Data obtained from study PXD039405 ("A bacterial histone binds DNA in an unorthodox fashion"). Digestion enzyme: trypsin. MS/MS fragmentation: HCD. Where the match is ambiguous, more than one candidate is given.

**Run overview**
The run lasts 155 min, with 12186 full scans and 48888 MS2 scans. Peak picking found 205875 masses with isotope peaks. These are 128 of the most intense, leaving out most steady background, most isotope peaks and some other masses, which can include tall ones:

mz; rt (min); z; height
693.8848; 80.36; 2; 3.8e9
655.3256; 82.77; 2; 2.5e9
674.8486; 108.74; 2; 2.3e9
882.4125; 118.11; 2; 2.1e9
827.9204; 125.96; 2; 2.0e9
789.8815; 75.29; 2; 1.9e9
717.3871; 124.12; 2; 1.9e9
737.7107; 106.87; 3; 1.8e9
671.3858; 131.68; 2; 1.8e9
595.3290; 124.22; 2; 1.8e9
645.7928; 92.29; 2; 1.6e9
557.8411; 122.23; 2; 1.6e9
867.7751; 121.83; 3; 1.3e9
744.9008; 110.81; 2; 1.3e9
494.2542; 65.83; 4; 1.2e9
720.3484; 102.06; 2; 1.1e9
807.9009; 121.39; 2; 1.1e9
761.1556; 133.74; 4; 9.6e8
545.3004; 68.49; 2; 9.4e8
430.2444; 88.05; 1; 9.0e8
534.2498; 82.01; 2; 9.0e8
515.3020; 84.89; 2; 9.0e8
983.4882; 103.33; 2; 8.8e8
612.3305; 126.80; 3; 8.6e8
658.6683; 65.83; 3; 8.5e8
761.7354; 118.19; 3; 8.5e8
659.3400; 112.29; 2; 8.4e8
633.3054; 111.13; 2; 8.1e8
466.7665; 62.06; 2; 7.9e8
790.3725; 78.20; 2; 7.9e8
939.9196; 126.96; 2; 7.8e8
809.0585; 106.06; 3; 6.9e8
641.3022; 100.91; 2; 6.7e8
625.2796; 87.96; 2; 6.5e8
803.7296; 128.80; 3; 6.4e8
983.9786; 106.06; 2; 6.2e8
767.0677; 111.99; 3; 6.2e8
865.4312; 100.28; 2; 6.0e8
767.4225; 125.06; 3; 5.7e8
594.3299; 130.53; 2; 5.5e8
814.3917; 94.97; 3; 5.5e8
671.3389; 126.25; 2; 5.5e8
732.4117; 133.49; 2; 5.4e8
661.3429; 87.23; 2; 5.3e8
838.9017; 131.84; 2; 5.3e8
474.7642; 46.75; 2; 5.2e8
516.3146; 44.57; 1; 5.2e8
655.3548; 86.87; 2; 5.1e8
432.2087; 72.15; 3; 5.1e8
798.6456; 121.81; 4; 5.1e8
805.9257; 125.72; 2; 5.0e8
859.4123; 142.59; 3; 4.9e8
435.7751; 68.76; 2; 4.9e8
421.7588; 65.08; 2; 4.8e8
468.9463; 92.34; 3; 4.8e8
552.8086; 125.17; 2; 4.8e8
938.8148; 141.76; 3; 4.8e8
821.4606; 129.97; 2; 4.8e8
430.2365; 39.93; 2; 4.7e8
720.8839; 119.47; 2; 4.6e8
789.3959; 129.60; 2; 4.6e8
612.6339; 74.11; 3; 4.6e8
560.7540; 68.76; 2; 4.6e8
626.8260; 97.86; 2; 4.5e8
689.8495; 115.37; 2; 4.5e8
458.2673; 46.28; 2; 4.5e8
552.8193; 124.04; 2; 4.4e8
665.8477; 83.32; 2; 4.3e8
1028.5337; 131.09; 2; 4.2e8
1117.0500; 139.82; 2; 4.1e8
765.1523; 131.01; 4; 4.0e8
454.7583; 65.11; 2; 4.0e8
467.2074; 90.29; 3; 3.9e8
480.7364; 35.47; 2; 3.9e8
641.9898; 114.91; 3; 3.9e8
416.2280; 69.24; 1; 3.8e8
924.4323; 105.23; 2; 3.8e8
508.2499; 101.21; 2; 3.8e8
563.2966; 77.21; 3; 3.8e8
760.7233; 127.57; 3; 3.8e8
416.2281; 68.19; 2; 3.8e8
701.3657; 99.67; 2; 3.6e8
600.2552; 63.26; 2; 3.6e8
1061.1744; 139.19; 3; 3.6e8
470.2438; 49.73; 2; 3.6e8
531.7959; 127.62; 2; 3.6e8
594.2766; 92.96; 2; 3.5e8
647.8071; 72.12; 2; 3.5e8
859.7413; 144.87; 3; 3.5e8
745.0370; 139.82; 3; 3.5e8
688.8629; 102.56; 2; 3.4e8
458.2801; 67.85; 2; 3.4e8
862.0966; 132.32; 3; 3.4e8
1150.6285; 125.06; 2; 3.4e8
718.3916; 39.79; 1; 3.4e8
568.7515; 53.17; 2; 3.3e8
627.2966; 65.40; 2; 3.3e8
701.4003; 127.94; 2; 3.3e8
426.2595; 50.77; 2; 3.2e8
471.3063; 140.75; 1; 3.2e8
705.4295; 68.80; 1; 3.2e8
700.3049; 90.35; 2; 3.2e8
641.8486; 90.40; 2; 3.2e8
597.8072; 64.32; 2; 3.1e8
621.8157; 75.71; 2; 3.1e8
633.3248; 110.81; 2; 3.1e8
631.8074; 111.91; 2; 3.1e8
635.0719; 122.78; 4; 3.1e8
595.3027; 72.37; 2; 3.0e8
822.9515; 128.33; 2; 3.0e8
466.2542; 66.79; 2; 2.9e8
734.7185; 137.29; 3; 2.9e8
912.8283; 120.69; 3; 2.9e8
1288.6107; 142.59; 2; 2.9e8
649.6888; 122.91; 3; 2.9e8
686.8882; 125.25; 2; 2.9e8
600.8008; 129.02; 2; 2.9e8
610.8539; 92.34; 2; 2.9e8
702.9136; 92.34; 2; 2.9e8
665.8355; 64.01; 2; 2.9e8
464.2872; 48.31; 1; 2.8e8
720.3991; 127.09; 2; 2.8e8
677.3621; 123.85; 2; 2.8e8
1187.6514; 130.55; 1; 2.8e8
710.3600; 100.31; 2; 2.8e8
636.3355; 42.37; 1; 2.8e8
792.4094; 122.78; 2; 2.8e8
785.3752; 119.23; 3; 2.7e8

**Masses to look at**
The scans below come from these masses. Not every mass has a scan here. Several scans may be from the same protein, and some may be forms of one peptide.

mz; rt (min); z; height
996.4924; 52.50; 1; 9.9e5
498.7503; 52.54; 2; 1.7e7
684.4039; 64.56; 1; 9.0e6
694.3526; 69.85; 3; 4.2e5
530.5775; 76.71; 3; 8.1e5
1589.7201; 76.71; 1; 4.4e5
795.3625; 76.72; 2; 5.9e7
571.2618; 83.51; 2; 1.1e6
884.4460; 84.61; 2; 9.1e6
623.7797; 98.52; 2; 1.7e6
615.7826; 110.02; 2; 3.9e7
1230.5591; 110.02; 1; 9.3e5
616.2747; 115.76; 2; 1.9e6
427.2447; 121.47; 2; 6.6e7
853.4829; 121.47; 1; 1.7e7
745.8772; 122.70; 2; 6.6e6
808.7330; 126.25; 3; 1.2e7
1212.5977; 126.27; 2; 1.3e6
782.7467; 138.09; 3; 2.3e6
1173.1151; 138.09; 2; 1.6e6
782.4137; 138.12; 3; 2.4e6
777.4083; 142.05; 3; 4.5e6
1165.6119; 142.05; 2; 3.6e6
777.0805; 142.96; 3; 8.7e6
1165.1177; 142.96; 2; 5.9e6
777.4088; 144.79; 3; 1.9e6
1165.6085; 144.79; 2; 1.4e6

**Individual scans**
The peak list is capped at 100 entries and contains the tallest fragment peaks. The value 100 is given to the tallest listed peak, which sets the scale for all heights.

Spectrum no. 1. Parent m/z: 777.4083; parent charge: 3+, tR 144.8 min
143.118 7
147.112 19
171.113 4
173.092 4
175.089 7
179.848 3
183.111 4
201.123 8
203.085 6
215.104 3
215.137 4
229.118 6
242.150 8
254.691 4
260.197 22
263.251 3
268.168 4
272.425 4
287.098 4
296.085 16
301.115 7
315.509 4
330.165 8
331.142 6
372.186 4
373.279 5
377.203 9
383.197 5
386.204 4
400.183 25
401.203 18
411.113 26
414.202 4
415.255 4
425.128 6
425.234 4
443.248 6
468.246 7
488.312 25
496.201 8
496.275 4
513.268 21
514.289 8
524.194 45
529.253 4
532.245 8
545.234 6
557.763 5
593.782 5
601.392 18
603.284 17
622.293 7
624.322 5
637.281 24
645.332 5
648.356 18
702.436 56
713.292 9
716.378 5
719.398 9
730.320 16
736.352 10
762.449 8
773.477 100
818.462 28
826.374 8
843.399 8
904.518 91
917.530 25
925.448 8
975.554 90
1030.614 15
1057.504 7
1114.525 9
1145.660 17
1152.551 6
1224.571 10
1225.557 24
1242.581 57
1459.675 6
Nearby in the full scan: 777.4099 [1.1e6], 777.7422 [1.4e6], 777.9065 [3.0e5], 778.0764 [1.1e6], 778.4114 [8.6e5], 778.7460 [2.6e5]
Candidates, best first: {"LDGNIGC(cam)LVN(deam)GAGLAMATLDIIK": "strong"}
Assignments: 143.118 -> IG-CO internal, 147.112 -> y1+, 171.113 -> IG internal, 173.092 -> AT internal, 175.089 -> AM-CO internal, 201.123 -> a2+, 203.085 -> AM internal, 215.104 -> VN(deam) internal, 215.137 -> TL internal, 229.118 -> b2+, 242.150 -> AGL internal, 260.197 -> y2+, 287.098 -> DGN internal, 301.115 -> N(deam)GAG internal, 330.165 -> TLD internal, 331.142 -> IGC(cam) internal, 372.186 -> a4+, 373.279 -> y3+, 400.183 -> b4+, 401.203 -> ATLD internal, 443.248 -> TLDI internal, 488.312 -> y4+, 513.268 -> b5+, 601.392 -> y5+, 702.436 -> y6+, 713.292 -> b7-NH3+, 730.320 -> b7+, 773.477 -> y7+, 826.374 -> b8-NH3+, 843.399 -> b8+, 904.518 -> y8+, 925.448 -> b9-NH3+, 975.554 -> y9+, 1057.504 -> b10+, 1114.525 -> b11+, 1145.660 -> y11+, 1224.571 -> b13-H2O+, 1225.557 -> b13-NH3+, 1242.581 -> b13+

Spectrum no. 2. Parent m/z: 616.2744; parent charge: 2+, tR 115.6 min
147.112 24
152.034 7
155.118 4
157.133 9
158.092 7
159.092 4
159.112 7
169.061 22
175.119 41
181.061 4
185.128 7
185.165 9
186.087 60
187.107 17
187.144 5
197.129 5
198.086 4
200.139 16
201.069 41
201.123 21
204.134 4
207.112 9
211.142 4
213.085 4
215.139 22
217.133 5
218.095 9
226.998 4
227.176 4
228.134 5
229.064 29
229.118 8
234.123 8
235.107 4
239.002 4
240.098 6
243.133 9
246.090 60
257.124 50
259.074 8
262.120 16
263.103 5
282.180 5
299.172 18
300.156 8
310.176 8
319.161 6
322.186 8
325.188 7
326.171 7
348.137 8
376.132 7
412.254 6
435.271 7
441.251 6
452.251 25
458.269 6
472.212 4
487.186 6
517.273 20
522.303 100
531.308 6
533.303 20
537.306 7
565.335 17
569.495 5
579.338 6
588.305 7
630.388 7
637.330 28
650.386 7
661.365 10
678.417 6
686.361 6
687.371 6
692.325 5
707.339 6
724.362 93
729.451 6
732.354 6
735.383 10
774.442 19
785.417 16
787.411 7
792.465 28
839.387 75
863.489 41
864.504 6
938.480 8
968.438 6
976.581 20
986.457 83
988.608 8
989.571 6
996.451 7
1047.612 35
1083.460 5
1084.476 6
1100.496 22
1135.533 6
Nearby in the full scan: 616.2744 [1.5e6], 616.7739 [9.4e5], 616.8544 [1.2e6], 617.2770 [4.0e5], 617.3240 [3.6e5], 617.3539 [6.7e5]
Candidates, best first: {"MNFDSN(deam)SLFR": "very strong"}
Assignments: 158.092 -> y1-NH3+, 175.119 -> y1+, 218.095 -> a2+, 229.064 -> b2-NH3+, 246.090 -> b2+, 322.186 -> y2+, 376.132 -> b3-NH3+, 435.271 -> y3+, 522.303 -> y4+, 637.330 -> y5+, 707.339 -> y6-NH3+, 724.362 -> y6+, 839.387 -> y7+, 968.438 -> y8-H2O+, 986.457 -> y8+, 1100.496 -> y9+

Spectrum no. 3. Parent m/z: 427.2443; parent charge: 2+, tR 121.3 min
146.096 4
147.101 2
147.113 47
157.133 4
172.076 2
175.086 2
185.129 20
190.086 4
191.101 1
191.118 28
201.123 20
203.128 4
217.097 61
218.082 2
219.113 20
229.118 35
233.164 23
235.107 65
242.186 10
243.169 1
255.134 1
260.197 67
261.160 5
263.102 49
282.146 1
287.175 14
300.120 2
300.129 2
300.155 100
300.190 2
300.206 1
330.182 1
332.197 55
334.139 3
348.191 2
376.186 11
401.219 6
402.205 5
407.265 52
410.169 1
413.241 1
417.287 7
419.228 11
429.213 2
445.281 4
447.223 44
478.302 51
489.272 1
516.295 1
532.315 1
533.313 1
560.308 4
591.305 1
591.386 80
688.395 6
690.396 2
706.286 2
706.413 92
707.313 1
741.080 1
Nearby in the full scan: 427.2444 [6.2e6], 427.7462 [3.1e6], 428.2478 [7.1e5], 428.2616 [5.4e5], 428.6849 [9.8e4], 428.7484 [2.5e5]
Candidates, best first: {"FDLAFIK": "very strong"}
Assignments: 147.113 -> y1+, 157.133 -> LA-CO internal, 185.129 -> LA internal, 191.118 -> AF-CO internal, 201.123 -> DL-CO internal, 219.113 -> AF internal, 229.118 -> DL internal, 233.164 -> FI-CO internal, 235.107 -> a2+, 242.186 -> y2-H2O+, 243.169 -> y2-NH3+, 260.197 -> y2+, 261.160 -> FI internal, 263.102 -> b2+, 300.155 -> DLA internal, 332.197 -> LAF internal, 348.191 -> a3+, 376.186 -> b3+, 407.265 -> y3+, 419.228 -> a4+, 429.213 -> b4-H2O+, 445.281 -> LAFI internal, 447.223 -> b4+, 478.302 -> y4+, 591.386 -> y5+, 706.413 -> y6+

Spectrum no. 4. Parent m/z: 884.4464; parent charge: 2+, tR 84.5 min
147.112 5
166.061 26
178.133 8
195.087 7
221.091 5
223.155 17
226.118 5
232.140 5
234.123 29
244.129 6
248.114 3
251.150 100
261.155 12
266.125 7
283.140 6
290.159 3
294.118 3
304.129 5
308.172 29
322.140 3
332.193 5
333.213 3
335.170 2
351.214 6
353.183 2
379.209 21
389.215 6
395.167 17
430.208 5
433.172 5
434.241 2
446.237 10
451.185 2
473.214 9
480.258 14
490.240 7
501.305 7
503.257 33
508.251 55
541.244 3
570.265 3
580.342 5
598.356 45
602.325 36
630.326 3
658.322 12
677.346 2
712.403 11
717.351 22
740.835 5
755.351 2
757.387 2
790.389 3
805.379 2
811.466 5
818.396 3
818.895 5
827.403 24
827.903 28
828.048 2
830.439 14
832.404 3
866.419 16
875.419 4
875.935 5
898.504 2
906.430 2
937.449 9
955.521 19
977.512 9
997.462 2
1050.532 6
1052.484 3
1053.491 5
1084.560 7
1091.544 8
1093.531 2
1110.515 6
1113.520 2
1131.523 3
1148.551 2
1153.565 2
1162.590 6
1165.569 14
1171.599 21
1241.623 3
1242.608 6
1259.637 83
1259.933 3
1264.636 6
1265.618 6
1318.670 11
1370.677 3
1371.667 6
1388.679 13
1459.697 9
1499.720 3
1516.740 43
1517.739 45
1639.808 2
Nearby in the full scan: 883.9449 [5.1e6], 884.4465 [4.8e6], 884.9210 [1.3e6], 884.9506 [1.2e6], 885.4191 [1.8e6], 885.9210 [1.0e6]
Candidates, best first: {"LHGAEPANFLDVGGGANK via the M+1 peak": "very strong"}
Assignments: 147.112 -> y1+, 195.087 -> HG internal, 223.155 -> a2+, 244.129 -> y2-NH3+, 251.150 -> b2+, 261.155 -> y2+, 266.125 -> HGA internal, 283.140 -> PAN internal, 290.159 -> b3-H2O+, 308.172 -> b3+, 332.193 -> y3+, 351.214 -> a4+, 379.209 -> b4+, 389.215 -> y4+, 395.167 -> HGAE internal, 430.208 -> PANF internal, 446.237 -> y5+, 480.258 -> y10-H2O++, 490.240 -> b5-H2O+, 503.257 -> y6+, 508.251 -> b5+, 602.325 -> y7+, 630.326 -> y13++, 658.322 -> b7-H2O+, 717.351 -> y8+, 790.389 -> b8+, 818.396 -> y17-H2O++, 818.895 -> y17-NH3++, 827.403 -> y17++, 827.903 -> y17++ 13C, 830.439 -> y9+, 875.419 -> precursor-NH3++, 937.449 -> b9+, 977.512 -> y10+, 1050.532 -> b10+, 1091.544 -> y11+, 1148.551 -> b11-NH3+, 1162.590 -> y12+, 1165.569 -> b11+, 1241.623 -> y13-H2O+, 1242.608 -> y13-NH3+, 1259.637 -> y13+, 1264.636 -> b12+, 1370.677 -> y14-H2O+, 1371.667 -> y14-NH3+, 1388.679 -> y14+, 1459.697 -> y15+, 1499.720 -> y16-NH3+, 1516.740 -> y16+, 1517.739 -> y16+ 13C

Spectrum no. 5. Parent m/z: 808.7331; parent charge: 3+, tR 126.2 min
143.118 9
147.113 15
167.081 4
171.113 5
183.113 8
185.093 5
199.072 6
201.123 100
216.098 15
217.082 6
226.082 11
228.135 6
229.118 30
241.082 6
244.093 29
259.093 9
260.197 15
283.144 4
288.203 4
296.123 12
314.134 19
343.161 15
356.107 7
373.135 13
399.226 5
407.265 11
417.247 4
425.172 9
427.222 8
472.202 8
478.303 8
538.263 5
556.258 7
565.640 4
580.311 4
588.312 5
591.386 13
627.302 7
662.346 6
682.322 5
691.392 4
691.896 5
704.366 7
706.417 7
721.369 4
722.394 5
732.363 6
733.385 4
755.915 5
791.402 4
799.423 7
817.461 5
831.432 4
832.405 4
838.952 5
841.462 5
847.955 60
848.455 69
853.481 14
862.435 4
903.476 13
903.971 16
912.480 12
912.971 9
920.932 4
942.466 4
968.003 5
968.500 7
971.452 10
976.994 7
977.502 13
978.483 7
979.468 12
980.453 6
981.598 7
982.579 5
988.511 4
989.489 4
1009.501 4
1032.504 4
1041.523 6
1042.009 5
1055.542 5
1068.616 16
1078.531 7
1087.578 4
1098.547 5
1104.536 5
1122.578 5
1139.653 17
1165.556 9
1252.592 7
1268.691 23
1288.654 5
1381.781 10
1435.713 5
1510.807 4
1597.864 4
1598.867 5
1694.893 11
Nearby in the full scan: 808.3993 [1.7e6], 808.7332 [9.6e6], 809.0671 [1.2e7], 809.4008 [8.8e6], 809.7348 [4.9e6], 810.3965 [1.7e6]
Against scan 3, this peptide measures about 1570.70 Da heavier. Shared peaks include scan 3's y1+, y2+, y3+, y4+, y5+ and y6+.
Candidates, best first: {"DLNEEEPSEIEASKFDLAFIK": "very strong"}
Assignments: 147.113 -> y1+, 167.081 -> PS-H2O internal, 185.093 -> PS internal, 199.072 -> SE-H2O internal, 201.123 -> a2+, 216.098 -> NE-CO internal, 217.082 -> SE internal, 226.082 -> NE-H2O internal, 228.135 -> LN internal, 229.118 -> b2+, 241.082 -> EE-H2O internal, 244.093 -> NE internal, 259.093 -> EE internal, 260.197 -> y2+, 296.123 -> EPS-H2O internal, 314.134 -> EPS internal, 343.161 -> b3+, 373.135 -> NEE internal, 407.265 -> y3+, 427.222 -> PSEI internal, 472.202 -> b4+, 478.303 -> y4+, 556.258 -> PSEIE internal, 591.386 -> y5+, 627.302 -> PSEIEA internal, 691.392 -> y12++, 691.896 -> y12++ 13C, 706.417 -> y6+, 755.915 -> y13++, 799.423 -> y14++, 838.952 -> y15-H2O++, 847.955 -> y15++, 848.455 -> y15++ 13C, 853.481 -> y7+, 903.476 -> y16-H2O++, 903.971 -> y16-NH3++, 912.480 -> y16++, 968.003 -> y17-H2O++, 968.500 -> y17-NH3++, 976.994 -> y17++, 977.502 -> y17++ 13C, 1032.504 -> y18-H2O++, 1041.523 -> y18++, 1068.616 -> y9+, 1098.547 -> y19++, 1139.653 -> y10+, 1268.691 -> y11+, 1381.781 -> y12+, 1510.807 -> y13+, 1597.864 -> y14+, 1598.867 -> y14+ 13C, 1694.893 -> y15+

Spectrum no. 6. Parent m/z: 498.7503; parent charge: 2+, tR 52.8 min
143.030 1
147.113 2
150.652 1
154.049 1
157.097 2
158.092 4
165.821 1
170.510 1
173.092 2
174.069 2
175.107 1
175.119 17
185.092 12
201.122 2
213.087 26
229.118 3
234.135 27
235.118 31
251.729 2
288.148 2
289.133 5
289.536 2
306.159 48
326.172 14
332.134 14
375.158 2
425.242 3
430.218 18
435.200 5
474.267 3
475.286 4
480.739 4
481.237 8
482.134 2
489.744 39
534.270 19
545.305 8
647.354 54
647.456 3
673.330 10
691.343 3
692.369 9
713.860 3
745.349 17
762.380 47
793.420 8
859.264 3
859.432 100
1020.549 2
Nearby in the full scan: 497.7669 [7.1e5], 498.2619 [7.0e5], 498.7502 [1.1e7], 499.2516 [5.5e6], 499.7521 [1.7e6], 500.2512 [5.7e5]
Candidates, best first: {"HPDIVEMR": "very strong"}
Assignments: 158.092 -> y1-NH3+, 175.119 -> y1+, 185.092 -> PD-CO internal, 201.122 -> DI-CO internal, 213.087 -> PD internal, 229.118 -> DI internal, 235.118 -> b2+, 288.148 -> y2-H2O+, 289.133 -> y2-NH3+, 306.159 -> y2+, 326.172 -> PDI internal, 332.134 -> b3-H2O+, 430.218 -> y7++, 435.200 -> y3+, 489.744 -> precursor-H2O++, 534.270 -> y4+, 647.354 -> y5+, 673.330 -> b6-H2O+, 691.343 -> b6+, 745.349 -> y6-NH3+, 762.380 -> y6+, 859.432 -> y7+

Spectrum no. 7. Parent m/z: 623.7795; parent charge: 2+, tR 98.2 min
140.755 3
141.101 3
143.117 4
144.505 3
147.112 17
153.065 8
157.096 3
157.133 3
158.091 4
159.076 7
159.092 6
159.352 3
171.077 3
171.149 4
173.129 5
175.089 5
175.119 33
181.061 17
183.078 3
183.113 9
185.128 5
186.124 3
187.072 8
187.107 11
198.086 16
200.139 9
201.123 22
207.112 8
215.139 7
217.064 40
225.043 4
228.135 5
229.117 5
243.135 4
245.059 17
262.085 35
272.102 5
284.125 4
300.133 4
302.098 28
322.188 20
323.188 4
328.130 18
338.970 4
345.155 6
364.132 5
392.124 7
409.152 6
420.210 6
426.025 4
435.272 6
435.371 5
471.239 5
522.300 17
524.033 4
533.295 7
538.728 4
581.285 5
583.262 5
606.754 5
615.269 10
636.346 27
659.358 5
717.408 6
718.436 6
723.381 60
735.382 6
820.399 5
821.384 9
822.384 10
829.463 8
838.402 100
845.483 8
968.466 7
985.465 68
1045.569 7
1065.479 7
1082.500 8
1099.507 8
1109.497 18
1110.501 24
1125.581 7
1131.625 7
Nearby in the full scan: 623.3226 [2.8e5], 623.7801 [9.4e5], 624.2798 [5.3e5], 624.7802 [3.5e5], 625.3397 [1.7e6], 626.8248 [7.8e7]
Against scan 2, this peptide measures about 15.01 Da heavier. Recurring here: scan 2's y1+, y2+, y3+ and y4+.
Candidates, best first: {"M(ox)NFDSNSLFR": "very strong"}
Assignments: 158.091 -> y1-NH3+, 173.129 -> SL-CO internal, 175.119 -> y1+, 183.113 -> SL-H2O internal, 198.086 -> b2-CH4SO+, 201.123 -> SL internal, 245.059 -> b2-NH3+, 262.085 -> b2+, 322.188 -> y2+, 345.155 -> b3-CH4SO+, 392.124 -> b3-NH3+, 409.152 -> b3+, 435.272 -> y3+, 522.300 -> y4+, 615.269 -> precursor-NH3++, 636.346 -> y5+, 723.381 -> y6+, 820.399 -> y7-H2O+, 821.384 -> y7-NH3+, 838.402 -> y7+, 968.466 -> y8-NH3+, 985.465 -> y8+, 1082.500 -> y9-NH3+, 1099.507 -> y9+

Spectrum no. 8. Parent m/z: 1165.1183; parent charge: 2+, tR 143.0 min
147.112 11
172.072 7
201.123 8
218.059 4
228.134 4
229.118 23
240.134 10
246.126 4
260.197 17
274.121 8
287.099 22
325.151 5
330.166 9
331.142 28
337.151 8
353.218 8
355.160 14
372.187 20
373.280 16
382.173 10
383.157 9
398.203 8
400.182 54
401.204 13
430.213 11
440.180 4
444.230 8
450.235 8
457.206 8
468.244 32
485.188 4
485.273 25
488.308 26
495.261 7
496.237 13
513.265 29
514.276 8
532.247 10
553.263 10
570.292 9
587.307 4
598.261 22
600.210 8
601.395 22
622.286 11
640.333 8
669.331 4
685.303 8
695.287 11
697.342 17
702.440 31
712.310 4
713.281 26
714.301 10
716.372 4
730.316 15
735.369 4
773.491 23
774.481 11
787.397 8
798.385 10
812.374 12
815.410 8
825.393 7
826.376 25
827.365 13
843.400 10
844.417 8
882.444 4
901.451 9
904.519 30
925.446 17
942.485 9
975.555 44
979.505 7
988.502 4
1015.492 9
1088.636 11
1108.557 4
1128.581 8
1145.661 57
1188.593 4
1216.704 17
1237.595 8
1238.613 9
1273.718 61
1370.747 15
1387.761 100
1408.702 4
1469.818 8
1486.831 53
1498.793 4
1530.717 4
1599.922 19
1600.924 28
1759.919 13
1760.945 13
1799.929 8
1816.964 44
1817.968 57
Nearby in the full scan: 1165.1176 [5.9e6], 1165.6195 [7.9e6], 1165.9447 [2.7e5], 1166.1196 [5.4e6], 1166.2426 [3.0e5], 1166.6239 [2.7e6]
Compared with scan 1, the neutral mass is about 0.98 Da lighter. Shared peaks include scan 1's y2+, y3+, y4+, y5+, y6+, y8+, y9+ and y11+.
Candidates, best first: {"LDGNIGC(cam)LVNGAGLAMATLDIIK": "very strong"}
Assignments: 147.112 -> y1+, 172.072 -> GN internal, 201.123 -> a2+, 218.059 -> GC(cam) internal, 228.134 -> NI internal, 229.118 -> b2+, 246.126 -> C(cam)L-CO internal, 260.197 -> y2+, 274.121 -> C(cam)L internal, 287.099 -> DGN internal, 330.166 -> TLD internal, 331.142 -> IGC(cam) internal, 372.187 -> a4+, 373.280 -> y3+, 382.173 -> b4-H2O+, 383.157 -> b4-NH3+, 400.182 -> b4+, 401.204 -> ATLD internal, 430.213 -> GC(cam)LV internal, 444.230 -> IGC(cam)L internal, 485.273 -> a5+, 488.308 -> y4+, 495.261 -> b5-H2O+, 496.237 -> b5-NH3+, 513.265 -> b5+, 553.263 -> b6-NH3+, 570.292 -> b6+, 601.395 -> y5+, 702.440 -> y6+, 712.310 -> b7-H2O+, 730.316 -> b7+, 815.410 -> a8+, 825.393 -> b8-H2O+, 826.376 -> b8-NH3+, 843.400 -> b8+, 904.519 -> y8+, 925.446 -> b9-NH3+, 975.555 -> y9+, 1088.636 -> y10+, 1145.661 -> y11+, 1216.704 -> y12+, 1273.718 -> y13+, 1370.747 -> y14-NH3+, 1387.761 -> y14+, 1408.702 -> b15-NH3+, 1469.818 -> y15-NH3+, 1486.831 -> y15+, 1599.922 -> y16+, 1600.924 -> y16+ 13C, 1799.929 -> y18-NH3+, 1816.964 -> y18+, 1817.968 -> y18+ 13C

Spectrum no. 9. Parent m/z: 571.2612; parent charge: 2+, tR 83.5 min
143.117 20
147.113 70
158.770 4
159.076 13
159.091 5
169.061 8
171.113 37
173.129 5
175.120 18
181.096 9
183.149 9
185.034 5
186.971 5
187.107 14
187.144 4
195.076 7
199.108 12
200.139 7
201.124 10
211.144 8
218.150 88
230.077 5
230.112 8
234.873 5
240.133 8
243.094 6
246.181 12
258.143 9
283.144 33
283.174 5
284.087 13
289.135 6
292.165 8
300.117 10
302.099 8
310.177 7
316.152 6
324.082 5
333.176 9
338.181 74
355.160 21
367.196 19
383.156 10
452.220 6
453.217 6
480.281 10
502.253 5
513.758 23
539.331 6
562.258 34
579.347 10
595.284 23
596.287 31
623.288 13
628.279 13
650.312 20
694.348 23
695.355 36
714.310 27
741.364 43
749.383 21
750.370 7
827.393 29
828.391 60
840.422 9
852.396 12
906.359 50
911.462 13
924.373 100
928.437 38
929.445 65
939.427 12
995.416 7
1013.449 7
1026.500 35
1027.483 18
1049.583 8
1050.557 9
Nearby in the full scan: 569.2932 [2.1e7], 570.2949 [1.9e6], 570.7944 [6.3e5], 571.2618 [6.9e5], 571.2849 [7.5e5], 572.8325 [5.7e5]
Candidates, best first: {"EGDVLC(cam)LDAK and a sodium ion in place of a proton (+21.982 Da), position not fixed by the fragments": "strong"}
Assignments: 147.113 -> y1+, 159.076 -> a2+, 169.061 -> b2-H2O+, 200.139 -> y2-H2O+, 201.124 -> y2-NH3+, 218.150 -> y2+, 284.087 -> b3-H2O+, 302.099 -> b3+, 355.160 -> y3+, 383.156 -> b4-H2O+, 562.258 -> precursor-H2O++, 628.279 -> y5+, 741.364 -> y6+, 840.422 -> y7+, 906.359 -> b8-H2O+, 924.373 -> b8+, 995.416 -> b9+

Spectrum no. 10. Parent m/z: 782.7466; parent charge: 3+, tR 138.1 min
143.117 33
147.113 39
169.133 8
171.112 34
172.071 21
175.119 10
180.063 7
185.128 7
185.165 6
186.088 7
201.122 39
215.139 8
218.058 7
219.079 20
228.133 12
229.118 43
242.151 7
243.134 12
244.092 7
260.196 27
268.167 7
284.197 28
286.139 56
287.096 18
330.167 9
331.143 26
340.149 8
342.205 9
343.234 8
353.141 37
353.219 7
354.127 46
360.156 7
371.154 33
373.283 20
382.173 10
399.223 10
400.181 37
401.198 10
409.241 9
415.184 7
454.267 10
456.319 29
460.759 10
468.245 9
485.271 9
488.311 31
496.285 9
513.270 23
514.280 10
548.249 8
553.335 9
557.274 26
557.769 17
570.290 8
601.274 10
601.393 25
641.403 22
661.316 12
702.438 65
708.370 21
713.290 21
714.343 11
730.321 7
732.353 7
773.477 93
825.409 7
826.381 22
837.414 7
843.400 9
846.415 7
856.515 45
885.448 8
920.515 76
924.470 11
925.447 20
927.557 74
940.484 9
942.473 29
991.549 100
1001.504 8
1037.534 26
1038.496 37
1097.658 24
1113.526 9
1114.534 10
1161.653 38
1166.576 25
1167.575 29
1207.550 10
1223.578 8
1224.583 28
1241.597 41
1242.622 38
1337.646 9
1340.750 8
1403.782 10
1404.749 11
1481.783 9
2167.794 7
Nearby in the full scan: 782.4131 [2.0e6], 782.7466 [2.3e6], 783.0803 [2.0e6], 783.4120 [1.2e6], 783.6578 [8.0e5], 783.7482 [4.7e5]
Candidates, best first: {"LDGNIGC(cam)LVNGAGLAM(ox)ATLDIIK via the M+1 peak": "very strong"}
Assignments: 143.117 -> IG-CO internal, 147.113 -> y1+, 171.112 -> IG internal, 172.071 -> GN internal, 185.128 -> LA internal, 186.088 -> GAG internal, 201.122 -> a2+, 215.139 -> TL internal, 218.058 -> GC(cam) internal, 219.079 -> AM(ox) internal, 228.133 -> NI internal, 229.118 -> b2+, 242.151 -> AGL internal, 260.196 -> y2+, 286.139 -> b3+, 287.096 -> DGN internal, 330.167 -> TLD internal, 331.143 -> IGC(cam) internal, 342.205 -> LDI internal, 373.283 -> y3+, 382.173 -> b4-H2O+, 400.181 -> b4+, 460.759 -> y8++, 485.271 -> a5+, 488.311 -> y4+, 496.285 -> y9++, 513.270 -> b5+, 570.290 -> b6+, 601.393 -> y5+, 702.438 -> y6+, 713.290 -> b7-NH3+, 730.321 -> b7+, 773.477 -> y7+, 826.381 -> b8-NH3+, 843.400 -> b8+, 856.515 -> y8-CH4SO+, 920.515 -> y8+, 924.470 -> b9-H2O+, 925.447 -> b9-NH3+, 927.557 -> y9-CH4SO+, 942.473 -> b9+, 991.549 -> y9+, 1038.496 -> b10-H2O+, 1097.658 -> y11-CH4SO+, 1113.526 -> b11+, 1114.534 -> b11+ 13C, 1161.653 -> y11+, 1166.576 -> b12-H2O+, 1167.575 -> b12-H2O+ 13C, 1223.578 -> b13-H2O+, 1224.583 -> b13-NH3+, 1241.597 -> b13+, 1337.646 -> b14-NH3+

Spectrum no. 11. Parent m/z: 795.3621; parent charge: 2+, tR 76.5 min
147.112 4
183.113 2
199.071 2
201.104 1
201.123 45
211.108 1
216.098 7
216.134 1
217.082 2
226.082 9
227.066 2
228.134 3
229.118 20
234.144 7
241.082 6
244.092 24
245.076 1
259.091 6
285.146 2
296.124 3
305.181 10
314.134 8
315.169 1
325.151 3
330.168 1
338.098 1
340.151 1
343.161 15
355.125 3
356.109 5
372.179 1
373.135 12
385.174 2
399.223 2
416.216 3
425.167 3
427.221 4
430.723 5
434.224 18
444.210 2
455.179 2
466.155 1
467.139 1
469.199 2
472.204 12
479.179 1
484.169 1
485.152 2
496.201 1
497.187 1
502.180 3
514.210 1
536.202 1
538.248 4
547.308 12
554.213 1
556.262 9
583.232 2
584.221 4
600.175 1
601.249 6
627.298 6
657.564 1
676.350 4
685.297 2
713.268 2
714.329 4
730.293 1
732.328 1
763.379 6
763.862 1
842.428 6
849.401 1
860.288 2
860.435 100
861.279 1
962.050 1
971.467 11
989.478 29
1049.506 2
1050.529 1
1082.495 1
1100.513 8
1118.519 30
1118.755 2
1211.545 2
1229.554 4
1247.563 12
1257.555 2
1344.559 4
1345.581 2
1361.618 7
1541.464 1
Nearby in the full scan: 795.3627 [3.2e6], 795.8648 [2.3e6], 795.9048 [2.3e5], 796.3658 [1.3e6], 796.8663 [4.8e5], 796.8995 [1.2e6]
Against scan 5, this peptide measures about 834.47 Da lighter. Shared peaks include that scan's b2+, b3+, b4+ and y1+. Moved by the same mass: scan 5's y9+ to 234.144 (y2+ here), y10+ to 305.181 (y3+ here), y11+ to 434.224 (y4+ here), y12+ to 547.308 (y5+ here), y13+ to 676.350 (y6+ here).
Candidates, best first: {"DLNEEEPSEIEASK": "very strong"}
Assignments: 147.112 -> y1+, 199.071 -> SE-H2O internal, 201.123 -> a2+, 211.108 -> b2-H2O+, 216.098 -> NE-CO internal, 216.134 -> y2-H2O+, 217.082 -> SE internal, 226.082 -> NE-H2O internal, 228.134 -> LN internal, 229.118 -> b2+, 234.144 -> y2+, 241.082 -> EE-H2O internal, 244.092 -> NE internal, 259.091 -> EE internal, 296.124 -> EPS-H2O internal, 305.181 -> y3+, 314.134 -> EPS internal, 315.169 -> a3+, 325.151 -> b3-H2O+, 330.168 -> SEI internal, 343.161 -> b3+, 355.125 -> NEE-H2O internal, 372.179 -> EIE internal, 373.135 -> NEE internal, 416.216 -> y4-H2O+, 427.221 -> PSEI internal, 430.723 -> y8++, 434.224 -> y4+, 444.210 -> a4+, 455.179 -> b4-NH3+, 472.204 -> b4+, 502.180 -> NEEE internal, 547.308 -> y5+, 556.262 -> PSEIE internal, 583.232 -> b5-H2O+, 584.221 -> b5-NH3+, 601.249 -> b5+, 627.298 -> PSEIEA internal, 676.350 -> y6+, 713.268 -> b6-NH3+, 730.293 -> b6+, 763.379 -> y7+, 842.428 -> y8-H2O+, 860.435 -> y8+, 971.467 -> y9-H2O+, 989.478 -> y9+, 1100.513 -> y10-H2O+, 1118.519 -> y10+, 1229.554 -> y11-H2O+, 1247.563 -> y11+

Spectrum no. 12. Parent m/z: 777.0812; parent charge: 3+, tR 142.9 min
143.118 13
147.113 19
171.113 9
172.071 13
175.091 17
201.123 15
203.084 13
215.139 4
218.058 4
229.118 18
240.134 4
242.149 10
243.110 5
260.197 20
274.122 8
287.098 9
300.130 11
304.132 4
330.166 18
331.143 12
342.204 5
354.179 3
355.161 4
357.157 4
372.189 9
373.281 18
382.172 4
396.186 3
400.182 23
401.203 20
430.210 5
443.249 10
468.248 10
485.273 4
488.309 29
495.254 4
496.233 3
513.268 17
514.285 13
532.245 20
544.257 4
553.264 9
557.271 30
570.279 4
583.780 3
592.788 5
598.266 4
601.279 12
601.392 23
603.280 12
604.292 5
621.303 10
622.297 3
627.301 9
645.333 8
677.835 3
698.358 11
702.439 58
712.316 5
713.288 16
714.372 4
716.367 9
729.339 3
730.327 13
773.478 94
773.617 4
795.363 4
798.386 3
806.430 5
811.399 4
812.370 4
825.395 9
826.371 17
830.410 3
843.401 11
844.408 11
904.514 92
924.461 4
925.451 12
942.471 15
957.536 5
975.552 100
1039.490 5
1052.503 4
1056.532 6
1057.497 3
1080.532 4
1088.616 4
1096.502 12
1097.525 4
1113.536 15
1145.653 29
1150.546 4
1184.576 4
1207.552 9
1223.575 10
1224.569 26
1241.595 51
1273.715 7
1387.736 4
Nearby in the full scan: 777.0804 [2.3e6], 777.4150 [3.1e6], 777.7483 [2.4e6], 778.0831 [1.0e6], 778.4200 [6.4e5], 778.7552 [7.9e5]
Same neutral mass as scan 8, at another charge and at about the same time. Shared peaks include scan 8's y3+, y4+, y5+, y6+, y8+, y9+, y11+ and y13+.
Candidates, best first: {"LDGNIGC(cam)LVNGAGLAMATLDIIK": "very strong"}
Assignments: 143.118 -> IG-CO internal, 147.113 -> y1+, 171.113 -> IG internal, 172.071 -> GN internal, 175.091 -> AM-CO internal, 201.123 -> a2+, 203.084 -> AM internal, 215.139 -> TL internal, 218.058 -> GC(cam) internal, 229.118 -> b2+, 242.149 -> AGL internal, 243.110 -> NGA internal, 260.197 -> y2+, 274.122 -> C(cam)L internal, 287.098 -> DGN internal, 300.130 -> NGAG internal, 304.132 -> MAT internal, 330.166 -> TLD internal, 331.143 -> IGC(cam) internal, 342.204 -> LDI internal, 372.189 -> a4+, 373.281 -> y3+, 382.172 -> b4-H2O+, 400.182 -> b4+, 401.203 -> ATLD internal, 430.210 -> GC(cam)LV internal, 443.249 -> TLDI internal, 485.273 -> a5+, 488.309 -> y4+, 495.254 -> b5-H2O+, 496.233 -> b5-NH3+, 513.268 -> b5+, 553.264 -> b6-NH3+, 570.279 -> b6+, 601.392 -> y5+, 702.439 -> y6+, 712.316 -> b7-H2O+, 713.288 -> b7-NH3+, 730.327 -> b7+, 773.478 -> y7+, 825.395 -> b8-H2O+, 826.371 -> b8-NH3+, 843.401 -> b8+, 844.408 -> b8+ 13C, 904.514 -> y8+, 924.461 -> b9-H2O+, 925.451 -> b9-NH3+, 942.471 -> b9+, 957.536 -> y9-H2O+, 975.552 -> y9+, 1039.490 -> b10-NH3+, 1096.502 -> b11-NH3+, 1113.536 -> b11+, 1145.653 -> y11+, 1184.576 -> b12+, 1223.575 -> b13-H2O+, 1224.569 -> b13-NH3+, 1241.595 -> b13+, 1273.715 -> y13+

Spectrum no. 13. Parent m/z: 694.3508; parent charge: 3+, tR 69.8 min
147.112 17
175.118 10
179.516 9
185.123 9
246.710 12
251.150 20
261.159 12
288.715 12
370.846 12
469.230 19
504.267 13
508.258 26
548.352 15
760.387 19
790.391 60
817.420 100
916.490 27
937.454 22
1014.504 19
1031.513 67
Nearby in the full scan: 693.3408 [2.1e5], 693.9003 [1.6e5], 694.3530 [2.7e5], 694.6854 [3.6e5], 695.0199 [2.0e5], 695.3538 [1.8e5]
Candidates, best first: {"LHGAEPANFLDVGGGANK(cam)EK": "very weak"}
Assignments: 147.112 -> y1+, 251.150 -> b2+, 261.159 -> FL internal, 469.230 -> b9++, 508.258 -> b5+, 760.387 -> y7+, 790.391 -> b8+, 817.420 -> y8+, 916.490 -> y9+, 937.454 -> b9+, 1014.504 -> y10-NH3+, 1031.513 -> y10+

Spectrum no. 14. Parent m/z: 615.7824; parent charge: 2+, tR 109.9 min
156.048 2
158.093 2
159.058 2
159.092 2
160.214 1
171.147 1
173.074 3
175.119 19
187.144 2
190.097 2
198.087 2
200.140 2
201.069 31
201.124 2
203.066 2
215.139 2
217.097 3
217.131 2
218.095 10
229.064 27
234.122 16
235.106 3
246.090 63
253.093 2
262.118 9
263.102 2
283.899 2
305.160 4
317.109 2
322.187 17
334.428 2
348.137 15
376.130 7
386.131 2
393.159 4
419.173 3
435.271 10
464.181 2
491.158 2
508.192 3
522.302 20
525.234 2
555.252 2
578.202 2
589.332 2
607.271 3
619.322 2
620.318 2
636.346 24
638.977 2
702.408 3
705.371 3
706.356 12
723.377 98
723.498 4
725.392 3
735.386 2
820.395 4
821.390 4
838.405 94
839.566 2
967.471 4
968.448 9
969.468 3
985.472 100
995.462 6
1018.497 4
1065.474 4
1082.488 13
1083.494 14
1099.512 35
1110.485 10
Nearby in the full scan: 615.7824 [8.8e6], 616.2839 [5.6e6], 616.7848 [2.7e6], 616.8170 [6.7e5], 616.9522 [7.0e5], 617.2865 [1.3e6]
Compared with scan 2, the neutral mass is about 0.98 Da lighter. Recurring here: that scan's b2+, y1+, y2+, y3+ and y4+. Moved by the same mass: that scan's y5+ to 636.346, y6+ to 723.377, y7+ to 838.405, y8+ to 985.472, y9+ to 1099.512.
Candidates, best first: {"MNFDSNSLFR": "very strong"}
Assignments: 158.093 -> y1-NH3+, 175.119 -> y1+, 201.124 -> SL internal, 203.066 -> DS internal, 218.095 -> a2+, 229.064 -> b2-NH3+, 234.122 -> NF-CO internal, 235.106 -> FD-CO internal, 246.090 -> b2+, 262.118 -> NF internal, 263.102 -> FD internal, 305.160 -> y2-NH3+, 317.109 -> DSN internal, 322.187 -> y2+, 376.130 -> b3-NH3+, 393.159 -> b3+, 435.271 -> y3+, 464.181 -> NFDS internal, 491.158 -> b4-NH3+, 522.302 -> y4+, 607.271 -> precursor-NH3++, 619.322 -> y5-NH3+, 636.346 -> y5+, 705.371 -> y6-H2O+, 706.356 -> y6-NH3+, 723.377 -> y6+, 820.395 -> y7-H2O+, 838.405 -> y7+, 967.471 -> y8-H2O+, 968.448 -> y8-NH3+, 985.472 -> y8+, 1082.488 -> y9-NH3+, 1083.494 -> y9-NH3+ 13C, 1099.512 -> y9+

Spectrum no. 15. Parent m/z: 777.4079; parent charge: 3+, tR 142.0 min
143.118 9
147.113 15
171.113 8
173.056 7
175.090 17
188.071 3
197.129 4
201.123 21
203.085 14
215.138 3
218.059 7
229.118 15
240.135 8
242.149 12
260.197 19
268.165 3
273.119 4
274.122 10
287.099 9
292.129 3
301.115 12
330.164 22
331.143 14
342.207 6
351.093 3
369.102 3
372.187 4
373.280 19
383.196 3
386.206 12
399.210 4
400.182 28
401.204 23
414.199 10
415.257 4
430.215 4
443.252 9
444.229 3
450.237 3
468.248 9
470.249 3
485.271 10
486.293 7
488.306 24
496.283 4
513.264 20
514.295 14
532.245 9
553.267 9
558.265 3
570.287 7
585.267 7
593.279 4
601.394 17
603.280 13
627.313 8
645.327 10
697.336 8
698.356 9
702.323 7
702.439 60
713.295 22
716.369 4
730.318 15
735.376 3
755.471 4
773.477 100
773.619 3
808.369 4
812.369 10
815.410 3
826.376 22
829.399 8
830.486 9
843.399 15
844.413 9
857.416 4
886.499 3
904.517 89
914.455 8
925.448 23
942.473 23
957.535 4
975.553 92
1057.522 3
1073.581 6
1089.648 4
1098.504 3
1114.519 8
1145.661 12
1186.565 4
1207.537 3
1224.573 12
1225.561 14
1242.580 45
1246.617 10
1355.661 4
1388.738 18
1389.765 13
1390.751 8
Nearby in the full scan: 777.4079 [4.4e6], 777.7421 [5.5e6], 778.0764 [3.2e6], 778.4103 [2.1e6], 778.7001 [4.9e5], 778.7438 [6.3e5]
The same precursor as scan 1, but 3 min earlier. Recurring here: scan 1's y3+, y4+, y5+, y6+, y7+, y8+, y9+ and y11+.
Candidates, best first: {"LDGNIGC(cam)LVN(deam)GAGLAMATLDIIK": "very strong"}
Assignments: 143.118 -> IG-CO internal, 147.113 -> y1+, 171.113 -> IG internal, 173.056 -> DG internal, 175.090 -> AM-CO internal, 197.129 -> TL-H2O internal, 201.123 -> a2+, 203.085 -> AM internal, 215.138 -> TL internal, 218.059 -> GC(cam) internal, 229.118 -> b2+, 242.149 -> AGL internal, 260.197 -> y2+, 274.122 -> C(cam)L internal, 287.099 -> DGN internal, 301.115 -> N(deam)GAG internal, 330.164 -> TLD internal, 331.143 -> IGC(cam) internal, 372.187 -> a4+, 373.280 -> y3+, 400.182 -> b4+, 401.204 -> ATLD internal, 430.215 -> GC(cam)LV internal, 443.252 -> TLDI internal, 444.229 -> IGC(cam)L internal, 485.271 -> a5+, 488.306 -> y4+, 513.264 -> b5+, 553.267 -> b6-NH3+, 570.287 -> b6+, 601.394 -> y5+, 702.323 -> a7+, 702.439 -> y6+, 713.295 -> b7-NH3+, 730.318 -> b7+, 755.471 -> y7-H2O+, 773.477 -> y7+, 815.410 -> a8+, 826.376 -> b8-NH3+, 843.399 -> b8+, 886.499 -> y8-H2O+, 904.517 -> y8+, 925.448 -> b9-NH3+, 942.473 -> b9+, 957.535 -> y9-H2O+, 975.553 -> y9+, 1114.519 -> b11+, 1145.661 -> y11+, 1224.573 -> b13-H2O+, 1225.561 -> b13-NH3+, 1242.580 -> b13+, 1355.661 -> b14+, 1388.738 -> y14+

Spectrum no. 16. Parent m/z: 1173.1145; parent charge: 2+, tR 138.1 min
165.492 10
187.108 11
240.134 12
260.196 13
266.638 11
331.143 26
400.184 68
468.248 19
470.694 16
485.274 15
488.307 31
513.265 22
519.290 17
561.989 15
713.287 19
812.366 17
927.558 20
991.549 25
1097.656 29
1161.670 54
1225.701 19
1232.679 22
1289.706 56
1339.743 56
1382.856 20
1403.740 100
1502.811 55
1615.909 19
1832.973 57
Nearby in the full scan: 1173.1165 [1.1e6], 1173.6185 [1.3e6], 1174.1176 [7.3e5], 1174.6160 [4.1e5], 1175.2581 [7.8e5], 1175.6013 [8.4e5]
Relative to scan 8, this peptide measures about 15.99 Da heavier. Shared peaks include that scan's b4+, b5+, y2+ and y4+. Shifted by that mass: scan 8's y9+ to 991.549, y11+ to 1161.670, y12+ to 1232.679, y13+ to 1289.706, y14+ to 1403.740.
Candidates, best first: {"LDGNIGC(cam)LVNGAGLAM(ox)ATLDIIK": "very strong"}
Assignments: 260.196 -> y2+, 331.143 -> IGC(cam) internal, 400.184 -> b4+, 485.274 -> a5+, 488.307 -> y4+, 513.265 -> b5+, 713.287 -> b7-NH3+, 991.549 -> y9+, 1097.656 -> y11-CH4SO+, 1161.670 -> y11+, 1232.679 -> y12+, 1289.706 -> y13+, 1403.740 -> y14+, 1502.811 -> y15+, 1615.909 -> y16+, 1832.973 -> y18+

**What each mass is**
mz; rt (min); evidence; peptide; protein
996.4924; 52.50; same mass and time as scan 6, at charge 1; HPDIVEMR; sucC
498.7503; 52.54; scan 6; HPDIVEMR; sucC
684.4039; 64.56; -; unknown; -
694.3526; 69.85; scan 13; LHGAEPANFLDVGGGANK(cam)EK (only a guess); sucC, if the peptide is right
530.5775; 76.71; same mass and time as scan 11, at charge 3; DLNEEEPSEIEASK; sucC
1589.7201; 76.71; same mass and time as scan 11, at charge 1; DLNEEEPSEIEASK; sucC
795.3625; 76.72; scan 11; DLNEEEPSEIEASK; sucC
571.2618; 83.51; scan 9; EGDVLC(cam)LDAK, carrying a sodium ion in place of a proton (+21.982 Da) at an undetermined site; sucC
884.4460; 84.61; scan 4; LHGAEPANFLDVGGGANK via the M+1 peak; sucC
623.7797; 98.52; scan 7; M(ox)NFDSNSLFR; sucC
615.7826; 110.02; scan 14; MNFDSNSLFR; sucC
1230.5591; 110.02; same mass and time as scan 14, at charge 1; MNFDSNSLFR; sucC
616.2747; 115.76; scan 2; MNFDSN(deam)SLFR; sucC
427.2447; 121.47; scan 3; FDLAFIK; sucC
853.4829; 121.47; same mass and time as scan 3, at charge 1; FDLAFIK; sucC
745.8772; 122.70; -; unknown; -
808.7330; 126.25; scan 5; DLNEEEPSEIEASKFDLAFIK; sucC
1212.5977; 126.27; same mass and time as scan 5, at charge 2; DLNEEEPSEIEASKFDLAFIK; sucC
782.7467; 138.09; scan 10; LDGNIGC(cam)LVNGAGLAM(ox)ATLDIIK via the M+1 peak; sucC
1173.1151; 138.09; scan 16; LDGNIGC(cam)LVNGAGLAM(ox)ATLDIIK; sucC
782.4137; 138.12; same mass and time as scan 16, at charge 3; LDGNIGC(cam)LVNGAGLAM(ox)ATLDIIK; sucC
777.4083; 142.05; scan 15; LDGNIGC(cam)LVN(deam)GAGLAMATLDIIK; sucC
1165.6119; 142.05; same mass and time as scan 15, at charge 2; LDGNIGC(cam)LVN(deam)GAGLAMATLDIIK; sucC
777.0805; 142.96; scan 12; LDGNIGC(cam)LVNGAGLAMATLDIIK; sucC
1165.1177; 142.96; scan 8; LDGNIGC(cam)LVNGAGLAMATLDIIK; sucC
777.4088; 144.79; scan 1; LDGNIGC(cam)LVN(deam)GAGLAMATLDIIK; sucC
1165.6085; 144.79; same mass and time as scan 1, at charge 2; LDGNIGC(cam)LVN(deam)GAGLAMATLDIIK; sucC

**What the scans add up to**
- Scans 1, 2, 3, 4, 5, 6, 7, 8, 9, 10, 11, 12, 14, 15 and 16: 8 peptides of Succinate--CoA ligase [ADP-forming] subunit beta (sucC, Q6MGW1). These scans cover residues 206-295 of its 387 residues. Scan 13 may belong here too.